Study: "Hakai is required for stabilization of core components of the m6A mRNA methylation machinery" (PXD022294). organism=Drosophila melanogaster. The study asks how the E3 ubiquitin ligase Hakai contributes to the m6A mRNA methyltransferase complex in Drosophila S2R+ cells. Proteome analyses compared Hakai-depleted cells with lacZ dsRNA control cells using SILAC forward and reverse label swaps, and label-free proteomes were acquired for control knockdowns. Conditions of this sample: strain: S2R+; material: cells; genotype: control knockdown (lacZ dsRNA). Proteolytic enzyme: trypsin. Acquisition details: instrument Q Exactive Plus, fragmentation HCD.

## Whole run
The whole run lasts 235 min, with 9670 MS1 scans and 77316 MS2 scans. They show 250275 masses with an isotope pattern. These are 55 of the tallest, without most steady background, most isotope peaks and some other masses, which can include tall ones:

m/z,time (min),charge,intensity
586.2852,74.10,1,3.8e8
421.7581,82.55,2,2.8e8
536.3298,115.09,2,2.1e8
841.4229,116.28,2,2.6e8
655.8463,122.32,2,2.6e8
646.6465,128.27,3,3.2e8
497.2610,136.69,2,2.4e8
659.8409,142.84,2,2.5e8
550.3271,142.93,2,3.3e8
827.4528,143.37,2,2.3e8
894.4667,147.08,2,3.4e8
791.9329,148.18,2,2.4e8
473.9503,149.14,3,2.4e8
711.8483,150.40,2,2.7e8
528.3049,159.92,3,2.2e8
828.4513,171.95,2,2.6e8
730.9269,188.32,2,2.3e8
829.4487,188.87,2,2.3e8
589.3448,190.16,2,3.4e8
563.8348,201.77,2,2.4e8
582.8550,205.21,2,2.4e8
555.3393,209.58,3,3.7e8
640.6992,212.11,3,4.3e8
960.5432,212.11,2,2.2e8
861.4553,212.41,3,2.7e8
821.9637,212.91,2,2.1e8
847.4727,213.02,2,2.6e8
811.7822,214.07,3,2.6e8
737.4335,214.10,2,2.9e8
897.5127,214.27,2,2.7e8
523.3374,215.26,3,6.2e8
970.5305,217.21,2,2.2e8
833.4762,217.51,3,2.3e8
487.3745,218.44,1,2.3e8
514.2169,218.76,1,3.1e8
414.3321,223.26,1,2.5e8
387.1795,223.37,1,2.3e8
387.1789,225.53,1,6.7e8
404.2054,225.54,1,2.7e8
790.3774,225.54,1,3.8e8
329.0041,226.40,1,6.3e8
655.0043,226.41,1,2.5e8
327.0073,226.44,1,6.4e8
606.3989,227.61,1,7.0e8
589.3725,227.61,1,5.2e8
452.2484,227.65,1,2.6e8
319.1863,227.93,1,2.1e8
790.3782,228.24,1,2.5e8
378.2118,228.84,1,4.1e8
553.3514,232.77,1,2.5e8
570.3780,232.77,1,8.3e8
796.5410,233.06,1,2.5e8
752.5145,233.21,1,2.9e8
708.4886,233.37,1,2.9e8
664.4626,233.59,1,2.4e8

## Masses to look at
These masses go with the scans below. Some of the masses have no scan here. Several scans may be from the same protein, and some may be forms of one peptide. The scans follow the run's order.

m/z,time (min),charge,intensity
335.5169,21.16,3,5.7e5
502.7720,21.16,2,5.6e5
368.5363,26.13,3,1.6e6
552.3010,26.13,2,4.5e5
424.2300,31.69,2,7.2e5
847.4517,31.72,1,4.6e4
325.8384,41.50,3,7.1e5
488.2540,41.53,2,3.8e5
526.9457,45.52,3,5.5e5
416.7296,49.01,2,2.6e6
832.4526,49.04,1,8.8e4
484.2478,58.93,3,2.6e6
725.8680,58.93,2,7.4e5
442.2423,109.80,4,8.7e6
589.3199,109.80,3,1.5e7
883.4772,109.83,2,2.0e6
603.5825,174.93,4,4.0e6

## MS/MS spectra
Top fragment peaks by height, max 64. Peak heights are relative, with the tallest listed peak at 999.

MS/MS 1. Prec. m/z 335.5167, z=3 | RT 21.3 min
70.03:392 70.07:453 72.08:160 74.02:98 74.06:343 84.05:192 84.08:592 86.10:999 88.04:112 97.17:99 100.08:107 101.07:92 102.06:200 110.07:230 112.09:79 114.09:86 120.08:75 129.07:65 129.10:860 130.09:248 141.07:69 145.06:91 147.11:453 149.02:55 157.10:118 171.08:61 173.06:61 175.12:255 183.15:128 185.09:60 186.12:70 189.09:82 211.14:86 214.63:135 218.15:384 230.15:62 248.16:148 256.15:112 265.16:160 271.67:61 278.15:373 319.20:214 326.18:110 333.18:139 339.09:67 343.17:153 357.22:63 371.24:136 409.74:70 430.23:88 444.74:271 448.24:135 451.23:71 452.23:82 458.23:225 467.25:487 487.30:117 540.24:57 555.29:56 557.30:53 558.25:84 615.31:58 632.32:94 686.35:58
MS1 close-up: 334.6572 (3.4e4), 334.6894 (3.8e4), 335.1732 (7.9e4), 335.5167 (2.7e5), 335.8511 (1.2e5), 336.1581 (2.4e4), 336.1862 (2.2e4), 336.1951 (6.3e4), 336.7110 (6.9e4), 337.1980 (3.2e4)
Candidate: ADRLTEATK (firm, 99%)
What each peak is:
y1++: 74.06
E-H2O immonium: 84.05
K-NH3 immonium: 84.08
L/I immonium: 86.10
D immonium: 88.04
E immonium: 102.06
R-NH3 immonium: 112.09
y1-H2O: 129.10
y1-NH3: 130.09
y1: 147.11
y2-H2O: 230.15
y2: 248.16
y3: 319.20
b3: 343.17
int(RLT): 371.24
y7++: 409.74
y4-H2O: 430.23
y4: 448.24
y8++: 467.25
b5: 557.30
b6: 686.35

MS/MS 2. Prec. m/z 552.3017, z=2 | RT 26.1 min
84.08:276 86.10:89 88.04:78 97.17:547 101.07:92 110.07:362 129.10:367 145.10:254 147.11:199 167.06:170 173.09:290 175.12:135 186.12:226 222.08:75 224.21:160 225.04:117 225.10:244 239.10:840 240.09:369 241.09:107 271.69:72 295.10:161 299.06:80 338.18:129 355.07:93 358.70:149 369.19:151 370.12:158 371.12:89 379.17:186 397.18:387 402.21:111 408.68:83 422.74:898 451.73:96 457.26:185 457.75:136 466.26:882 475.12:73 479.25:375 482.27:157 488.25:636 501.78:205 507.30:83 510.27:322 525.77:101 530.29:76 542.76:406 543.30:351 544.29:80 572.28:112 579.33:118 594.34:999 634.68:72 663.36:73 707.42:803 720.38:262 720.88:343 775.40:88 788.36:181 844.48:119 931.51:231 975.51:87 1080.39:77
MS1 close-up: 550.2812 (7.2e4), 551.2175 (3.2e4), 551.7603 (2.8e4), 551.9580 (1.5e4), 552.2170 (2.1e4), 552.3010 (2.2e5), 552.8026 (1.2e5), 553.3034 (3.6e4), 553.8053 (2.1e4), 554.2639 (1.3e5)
Candidate: TASHLSGFRK (firm, 99%)
What each peak is:
K-NH3 immonium: 84.08
L/I immonium: 86.10
H immonium: 110.07
y1-H2O: 129.10
a2: 145.10
y1: 147.11
b2: 173.09
int(SH): 225.10
int(SHL): 338.18
a4: 369.19
b4-H2O: 379.17
b4: 397.18
y7++: 422.74
y8-H2O++: 457.26
y8-NH3++: 457.75
y8++: 466.26
b9++: 479.25
a5: 482.27
y9++: 501.78
y4: 507.30
b5: 510.27
p-H2O++: 543.30
y5: 594.34
y6: 707.42
y7: 844.48
y8: 931.51

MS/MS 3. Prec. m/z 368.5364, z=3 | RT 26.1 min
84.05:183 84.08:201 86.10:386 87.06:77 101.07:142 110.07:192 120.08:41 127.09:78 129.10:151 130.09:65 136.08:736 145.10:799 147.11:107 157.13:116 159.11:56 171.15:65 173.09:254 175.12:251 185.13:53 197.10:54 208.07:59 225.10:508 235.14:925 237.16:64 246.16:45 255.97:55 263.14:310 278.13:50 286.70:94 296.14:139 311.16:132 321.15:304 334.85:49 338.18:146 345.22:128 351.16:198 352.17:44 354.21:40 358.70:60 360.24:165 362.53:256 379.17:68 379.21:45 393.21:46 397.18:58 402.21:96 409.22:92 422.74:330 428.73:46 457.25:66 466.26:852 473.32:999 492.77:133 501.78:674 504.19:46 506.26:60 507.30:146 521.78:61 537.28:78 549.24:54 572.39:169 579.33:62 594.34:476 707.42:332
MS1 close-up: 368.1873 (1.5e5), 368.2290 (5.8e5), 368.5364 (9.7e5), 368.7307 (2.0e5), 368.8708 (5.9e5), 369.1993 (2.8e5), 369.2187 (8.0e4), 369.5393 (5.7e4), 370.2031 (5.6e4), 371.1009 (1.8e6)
Same neutral mass as scan 2, at another charge and at about the same time. Recurring here: that scan's b4, y1, y4, y5, y6, y7++, y8++ and y9++.
Candidate: TASHLSGFRK (firm, 99%)
What each peak is:
K-NH3 immonium: 84.08
L/I immonium: 86.10
H immonium: 110.07
F immonium: 120.08
y1-H2O: 129.10
y1-NH3: 130.09
a2: 145.10
y1: 147.11
b2: 173.09
int(SH-CO): 197.10
int(SH): 225.10
int(ASH-H2O): 278.13
int(ASH): 296.14
y9+++: 334.85
int(SHL): 338.18
y6++: 354.21
p-H2O+++: 362.53
b4-H2O: 379.17
b4: 397.18
int(ASHL): 409.22
y7++: 422.74
y8-H2O++: 457.25
y8++: 466.26
y9-H2O++: 492.77
y9++: 501.78
y4: 507.30
y5: 594.34
y6: 707.42

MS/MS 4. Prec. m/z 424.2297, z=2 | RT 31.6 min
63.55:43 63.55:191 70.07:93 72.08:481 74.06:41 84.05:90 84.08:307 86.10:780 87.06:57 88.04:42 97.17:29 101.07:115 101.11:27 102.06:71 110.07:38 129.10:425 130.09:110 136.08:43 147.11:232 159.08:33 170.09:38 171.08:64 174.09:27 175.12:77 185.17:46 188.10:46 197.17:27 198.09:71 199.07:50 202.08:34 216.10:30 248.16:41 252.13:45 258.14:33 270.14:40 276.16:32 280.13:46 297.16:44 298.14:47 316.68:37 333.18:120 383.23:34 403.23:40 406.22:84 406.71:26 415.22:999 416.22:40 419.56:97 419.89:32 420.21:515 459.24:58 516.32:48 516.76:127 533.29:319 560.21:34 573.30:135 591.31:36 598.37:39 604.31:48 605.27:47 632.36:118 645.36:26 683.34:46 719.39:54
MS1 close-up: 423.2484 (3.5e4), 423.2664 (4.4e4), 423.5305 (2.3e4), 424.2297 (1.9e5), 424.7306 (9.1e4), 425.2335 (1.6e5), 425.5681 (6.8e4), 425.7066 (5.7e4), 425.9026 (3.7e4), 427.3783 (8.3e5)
Candidate: QSVLSGEK (firm, 99%)
What each peak is:
V immonium: 72.08
E-H2O immonium: 84.05
K-NH3 immonium: 84.08
L/I immonium: 86.10
a1: 101.07
K immonium: 101.11
E immonium: 102.06
y1-H2O: 129.10
y1-NH3: 130.09
y1: 147.11
a2: 188.10
b2-H2O: 198.09
b2-NH3: 199.07
b2: 216.10
y2-H2O: 258.14
y2: 276.16
b3-H2O: 297.16
b3-NH3: 298.14
y6++: 316.68
y3: 333.18
p-H2O++: 415.22
y4: 420.21
y5: 533.29
y6: 632.36
b7-H2O: 683.34
y7: 719.39

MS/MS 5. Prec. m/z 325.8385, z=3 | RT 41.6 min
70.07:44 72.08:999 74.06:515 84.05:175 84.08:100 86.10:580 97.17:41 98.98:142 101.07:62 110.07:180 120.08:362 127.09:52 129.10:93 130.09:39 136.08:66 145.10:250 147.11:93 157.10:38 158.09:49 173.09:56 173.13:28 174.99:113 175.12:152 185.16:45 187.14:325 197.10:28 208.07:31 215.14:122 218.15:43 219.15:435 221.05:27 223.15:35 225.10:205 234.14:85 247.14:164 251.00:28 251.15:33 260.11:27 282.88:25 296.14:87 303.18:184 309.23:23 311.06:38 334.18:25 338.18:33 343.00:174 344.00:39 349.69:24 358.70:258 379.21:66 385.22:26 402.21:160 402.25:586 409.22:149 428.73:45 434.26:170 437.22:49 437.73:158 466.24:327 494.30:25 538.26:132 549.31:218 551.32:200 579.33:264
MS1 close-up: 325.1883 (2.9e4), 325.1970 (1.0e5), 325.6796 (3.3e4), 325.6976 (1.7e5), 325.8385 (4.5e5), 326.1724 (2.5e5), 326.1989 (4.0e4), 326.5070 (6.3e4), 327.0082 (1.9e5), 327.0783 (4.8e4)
Compared with scan 3, this peptide measures about 128.09 Da lighter. The peaks in common include scan 3's b2. Moved by the same mass, divided by the ion's charge: scan 3's y4 to 379.21 (y3 here), y5 to 466.24 (y4 here), y6 to 579.33 (y5 here), y7++ to 358.70 (y6++ here), y8++ to 402.21 (y7++ here).
Candidate: TASHLSGFR (firm, 99%)
What each peak is:
a1: 74.06
L/I immonium: 86.10
H immonium: 110.07
F immonium: 120.08
a2: 145.10
y1-NH3: 158.09
b2: 173.09
y1: 175.12
int(ASH): 296.14
int(SHL): 338.18
y6-H2O++: 349.69
y6++: 358.70
y3: 379.21
y7++: 402.21
int(ASHL): 409.22
y8-H2O++: 428.73
y8++: 437.73
y4: 466.24
y5: 579.33

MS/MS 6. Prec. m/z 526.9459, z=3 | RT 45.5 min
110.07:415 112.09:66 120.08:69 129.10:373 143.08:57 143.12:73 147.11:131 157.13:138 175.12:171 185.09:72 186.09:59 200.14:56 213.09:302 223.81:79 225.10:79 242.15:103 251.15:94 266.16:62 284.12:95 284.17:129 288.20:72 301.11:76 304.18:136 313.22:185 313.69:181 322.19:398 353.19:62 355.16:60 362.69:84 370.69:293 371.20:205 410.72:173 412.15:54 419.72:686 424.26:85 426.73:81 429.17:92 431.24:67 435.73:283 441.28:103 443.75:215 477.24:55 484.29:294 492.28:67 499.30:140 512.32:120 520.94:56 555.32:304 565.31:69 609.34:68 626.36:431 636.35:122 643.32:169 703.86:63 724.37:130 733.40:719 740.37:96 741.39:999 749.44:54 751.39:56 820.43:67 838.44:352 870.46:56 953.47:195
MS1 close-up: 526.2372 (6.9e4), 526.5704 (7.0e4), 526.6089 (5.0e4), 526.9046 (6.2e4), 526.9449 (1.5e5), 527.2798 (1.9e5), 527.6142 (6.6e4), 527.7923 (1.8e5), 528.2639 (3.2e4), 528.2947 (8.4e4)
Candidate: KAIQANDPDAAISHK (firm, 99%)
What each peak is:
H immonium: 110.07
y1-H2O: 129.10
int(AA): 143.08
y1: 147.11
int(DP-CO): 185.09
int(AN): 186.09
b2: 200.14
int(DP): 213.09
int(SH): 225.10
int(IQ): 242.15
y2-H2O: 266.16
int(PDA): 284.12
y2: 284.17
int(AND): 301.11
b3: 313.22
b6++: 313.69
y3-H2O: 353.19
int(PDAA): 355.16
b7-NH3++: 362.69
y3: 371.20
b8-H2O++: 410.72
b8++: 419.72
b4-NH3: 424.26
int(QAND): 429.17
b4: 441.28
b9++: 477.24
y4: 484.29
b5: 512.32
p-H2O+++: 520.94
y5: 555.32
b6-NH3: 609.34
b6: 626.36
b7-NH3: 724.37
b7: 741.39
b8-H2O: 820.43
b8: 838.44
b9: 953.47

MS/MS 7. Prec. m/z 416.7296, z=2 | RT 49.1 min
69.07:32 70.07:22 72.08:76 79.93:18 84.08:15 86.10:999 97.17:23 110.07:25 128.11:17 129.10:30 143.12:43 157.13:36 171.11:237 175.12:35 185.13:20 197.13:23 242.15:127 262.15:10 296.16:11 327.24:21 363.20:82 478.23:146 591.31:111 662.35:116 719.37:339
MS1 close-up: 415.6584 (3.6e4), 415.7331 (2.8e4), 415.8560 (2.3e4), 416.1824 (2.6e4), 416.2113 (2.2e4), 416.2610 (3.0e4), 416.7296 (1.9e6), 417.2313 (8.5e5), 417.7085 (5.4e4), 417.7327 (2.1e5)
Candidate: IGALDTSR (firm, 99%)
What each peak is:
L/I immonium: 86.10
a2: 143.12
int(AL-CO): 157.13
b2: 171.11
y1: 175.12
int(AL): 185.13
b3: 242.15
y2: 262.15
y5++: 296.16
y3: 363.20
y4: 478.23
y5: 591.31
y6: 662.35
y7: 719.37

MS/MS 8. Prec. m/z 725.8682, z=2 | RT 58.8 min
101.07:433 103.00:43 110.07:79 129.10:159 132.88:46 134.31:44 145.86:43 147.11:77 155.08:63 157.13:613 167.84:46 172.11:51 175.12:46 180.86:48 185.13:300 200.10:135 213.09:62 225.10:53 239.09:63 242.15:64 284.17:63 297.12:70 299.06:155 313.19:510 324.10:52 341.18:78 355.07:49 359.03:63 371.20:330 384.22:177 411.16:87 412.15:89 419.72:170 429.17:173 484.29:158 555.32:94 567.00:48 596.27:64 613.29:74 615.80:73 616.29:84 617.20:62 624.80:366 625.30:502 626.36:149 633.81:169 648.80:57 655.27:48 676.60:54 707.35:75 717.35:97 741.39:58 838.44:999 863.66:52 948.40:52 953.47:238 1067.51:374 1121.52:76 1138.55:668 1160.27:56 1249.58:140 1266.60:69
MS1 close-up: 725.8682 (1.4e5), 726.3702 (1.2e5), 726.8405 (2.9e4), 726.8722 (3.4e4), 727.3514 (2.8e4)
Compared with scan 6, this peptide measures about 128.09 Da lighter. Shared peaks include that scan's y1, y2, y3, y4 and y5. Moved by the same mass: that scan's b3 to 185.13 (b2 here), b4 to 313.19 (b3 here), b5 to 384.22 (b4 here), b7 to 613.29 (b6 here).
Candidate: AIQANDPDAAISHK (firm, 99%)
What each peak is:
Q immonium: 101.07
H immonium: 110.07
y1-H2O: 129.10
y1: 147.11
a2: 157.13
int(QA-CO): 172.11
b2: 185.13
int(QA): 200.10
int(DP): 213.09
int(SH): 225.10
int(IQ): 242.15
y2: 284.17
b3: 313.19
y3: 371.20
b4: 384.22
y8++: 419.72
int(QAND): 429.17
y4: 484.29
y5: 555.32
b6-NH3: 596.27
b6: 613.29
y12-H2O++: 624.80
y12-NH3++: 625.30
y6: 626.36
y12++: 633.81
p-NH3++: 717.35
y7: 741.39
y8: 838.44
y9: 953.47
y10: 1067.51
y11-NH3: 1121.52
y11: 1138.55
y12-NH3: 1249.58
y12: 1266.60

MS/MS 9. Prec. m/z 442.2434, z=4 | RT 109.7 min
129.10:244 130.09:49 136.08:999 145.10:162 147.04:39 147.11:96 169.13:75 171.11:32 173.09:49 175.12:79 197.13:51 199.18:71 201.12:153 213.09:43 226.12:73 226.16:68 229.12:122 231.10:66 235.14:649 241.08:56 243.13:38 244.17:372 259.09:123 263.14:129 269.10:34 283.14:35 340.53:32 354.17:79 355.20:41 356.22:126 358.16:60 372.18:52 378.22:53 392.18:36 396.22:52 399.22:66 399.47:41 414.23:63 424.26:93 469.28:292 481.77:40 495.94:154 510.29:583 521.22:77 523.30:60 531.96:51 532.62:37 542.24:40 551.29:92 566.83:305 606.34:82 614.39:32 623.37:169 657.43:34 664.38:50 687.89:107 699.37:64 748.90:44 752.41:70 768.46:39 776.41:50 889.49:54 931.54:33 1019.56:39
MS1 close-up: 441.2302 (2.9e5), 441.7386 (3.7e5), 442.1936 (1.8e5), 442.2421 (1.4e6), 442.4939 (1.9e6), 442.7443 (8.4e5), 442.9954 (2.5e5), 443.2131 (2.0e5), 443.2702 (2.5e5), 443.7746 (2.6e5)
Candidate: YVEELLGDKLHPQPK (firm, 99%)
What each peak is:
y1-H2O: 129.10
y1-NH3: 130.09
Y immonium: 136.08
y1: 147.11
int(LG): 171.11
int(VE-CO): 201.12
int(PQ): 226.12
y2-H2O: 226.16
int(VE): 229.12
int(EE-CO): 231.10
y4++: 235.14
int(EE-H2O): 241.08
int(EL): 243.13
y2: 244.17
int(EE): 259.09
b2: 263.14
y9+++: 340.53
int(EEL-H2O): 354.17
y3-NH3: 355.20
int(VEE): 358.16
int(EEL): 372.18
y10+++: 378.22
b3: 392.18
int(LGDK): 414.23
y7++: 424.26
y4: 469.28
y8++: 481.77
y9++: 510.29
b4: 521.22
y10++: 566.83
y5: 606.34
y11++: 623.37
y12++: 687.89
y13++: 752.41
y9: 1019.56

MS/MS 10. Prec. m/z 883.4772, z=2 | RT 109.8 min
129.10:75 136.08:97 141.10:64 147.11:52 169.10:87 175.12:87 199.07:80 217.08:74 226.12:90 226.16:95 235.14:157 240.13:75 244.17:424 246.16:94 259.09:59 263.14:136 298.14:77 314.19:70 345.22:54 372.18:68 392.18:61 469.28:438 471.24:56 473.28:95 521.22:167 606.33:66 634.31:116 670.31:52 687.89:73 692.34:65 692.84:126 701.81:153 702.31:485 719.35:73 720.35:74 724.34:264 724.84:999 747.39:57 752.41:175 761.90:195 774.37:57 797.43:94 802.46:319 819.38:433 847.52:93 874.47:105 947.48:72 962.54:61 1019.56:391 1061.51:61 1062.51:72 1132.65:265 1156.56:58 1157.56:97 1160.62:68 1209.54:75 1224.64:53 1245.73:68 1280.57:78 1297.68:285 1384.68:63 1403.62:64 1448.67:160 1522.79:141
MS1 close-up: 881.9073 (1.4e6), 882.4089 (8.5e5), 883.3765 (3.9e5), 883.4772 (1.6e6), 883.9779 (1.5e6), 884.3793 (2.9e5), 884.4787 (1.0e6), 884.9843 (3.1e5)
The same neutral mass as scan 9, in a different charge state and at about the same time. Shared peaks include that scan's b4, y1, y2, y4, y5, y9, y12++ and y13++.
Candidate: YVEELLGDKLHPQPK (firm, 99%)
What each peak is:
y1-H2O: 129.10
Y immonium: 136.08
y1: 147.11
int(PQ): 226.12
y2-H2O: 226.16
a2: 235.14
y2: 244.17
int(EE): 259.09
b2: 263.14
int(EEL): 372.18
b3: 392.18
y4: 469.28
int(VEEL): 471.24
b4: 521.22
y5: 606.33
b5: 634.31
y12++: 687.89
b6: 747.39
y13++: 752.41
b13++: 761.90
y7: 847.52
p-H2O++: 874.47
y8: 962.54
y9: 1019.56
y10: 1132.65
b10: 1160.62
y11: 1245.73
b11: 1297.68
b13: 1522.79

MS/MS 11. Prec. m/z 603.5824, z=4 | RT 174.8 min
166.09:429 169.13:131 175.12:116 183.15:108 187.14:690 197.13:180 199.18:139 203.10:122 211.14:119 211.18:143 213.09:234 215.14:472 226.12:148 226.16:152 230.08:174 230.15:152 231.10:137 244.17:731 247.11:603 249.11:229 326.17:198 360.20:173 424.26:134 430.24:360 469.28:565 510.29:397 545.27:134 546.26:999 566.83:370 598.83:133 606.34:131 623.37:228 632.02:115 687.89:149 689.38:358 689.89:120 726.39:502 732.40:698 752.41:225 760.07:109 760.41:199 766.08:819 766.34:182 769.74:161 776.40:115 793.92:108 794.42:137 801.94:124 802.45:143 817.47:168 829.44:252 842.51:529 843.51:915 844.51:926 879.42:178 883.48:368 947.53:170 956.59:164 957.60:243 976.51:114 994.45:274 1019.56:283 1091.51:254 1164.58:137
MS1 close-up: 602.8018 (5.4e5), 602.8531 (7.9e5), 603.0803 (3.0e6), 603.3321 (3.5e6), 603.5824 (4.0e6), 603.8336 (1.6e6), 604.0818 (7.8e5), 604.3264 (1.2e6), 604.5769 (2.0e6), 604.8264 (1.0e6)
Candidate: LTEATKYVEELLGDKLHPQPK selected as M+2 (firm, 99%)
What each peak is:
a2: 187.14
b2-H2O: 197.13
int(TE-CO): 203.10
int(TE-H2O): 213.09
b2: 215.14
int(PQ): 226.12
y2-H2O: 226.16
int(TK): 230.15
int(TE): 231.10
y2: 244.17
b3-H2O: 326.17
y7++: 424.26
y4: 469.28
y9++: 510.29
y10++: 566.83
p-NH3++++: 598.83
y5: 606.34
y11++: 623.37
y16+++: 632.02
y12++: 687.89
y18+++: 689.38
y19+++: 732.40
y13++: 752.41
y20+++: 766.08
y14++: 801.94
y14++ isotope: 802.45
y15++: 883.48
y16++: 947.53
y9: 1019.56
b10: 1164.58

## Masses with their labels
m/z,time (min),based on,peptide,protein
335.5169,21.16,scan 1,ADRLTEATK,bsf
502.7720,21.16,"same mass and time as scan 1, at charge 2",ADRLTEATK,bsf
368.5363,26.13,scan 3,TASHLSGFRK,bsf
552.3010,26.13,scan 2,TASHLSGFRK,bsf
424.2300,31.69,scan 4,QSVLSGEK,bsf
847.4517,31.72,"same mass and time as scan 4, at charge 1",QSVLSGEK,bsf
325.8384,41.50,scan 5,TASHLSGFR,bsf
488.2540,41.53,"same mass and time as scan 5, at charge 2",TASHLSGFR,bsf
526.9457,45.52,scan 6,KAIQANDPDAAISHK,bsf
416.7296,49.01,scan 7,IGALDTSR,bsf
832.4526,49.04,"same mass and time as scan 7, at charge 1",IGALDTSR,bsf
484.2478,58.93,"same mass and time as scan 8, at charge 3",AIQANDPDAAISHK,bsf
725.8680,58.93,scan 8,AIQANDPDAAISHK,bsf
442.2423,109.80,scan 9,YVEELLGDKLHPQPK,bsf
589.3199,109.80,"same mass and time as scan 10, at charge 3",YVEELLGDKLHPQPK,bsf
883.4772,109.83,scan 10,YVEELLGDKLHPQPK,bsf
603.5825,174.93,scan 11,LTEATKYVEELLGDKLHPQPK selected as M+2,bsf

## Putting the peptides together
- Scans 1, 2, 3, 4, 5, 6, 7, 8, 9, 10 and 11: 9 peptides of Leucine-rich PPR motif-containing protein, mitochondrial (bsf, Q9VJ86). These scans cover residues 1068-1107 and 1115-1138 of its 1412 residues.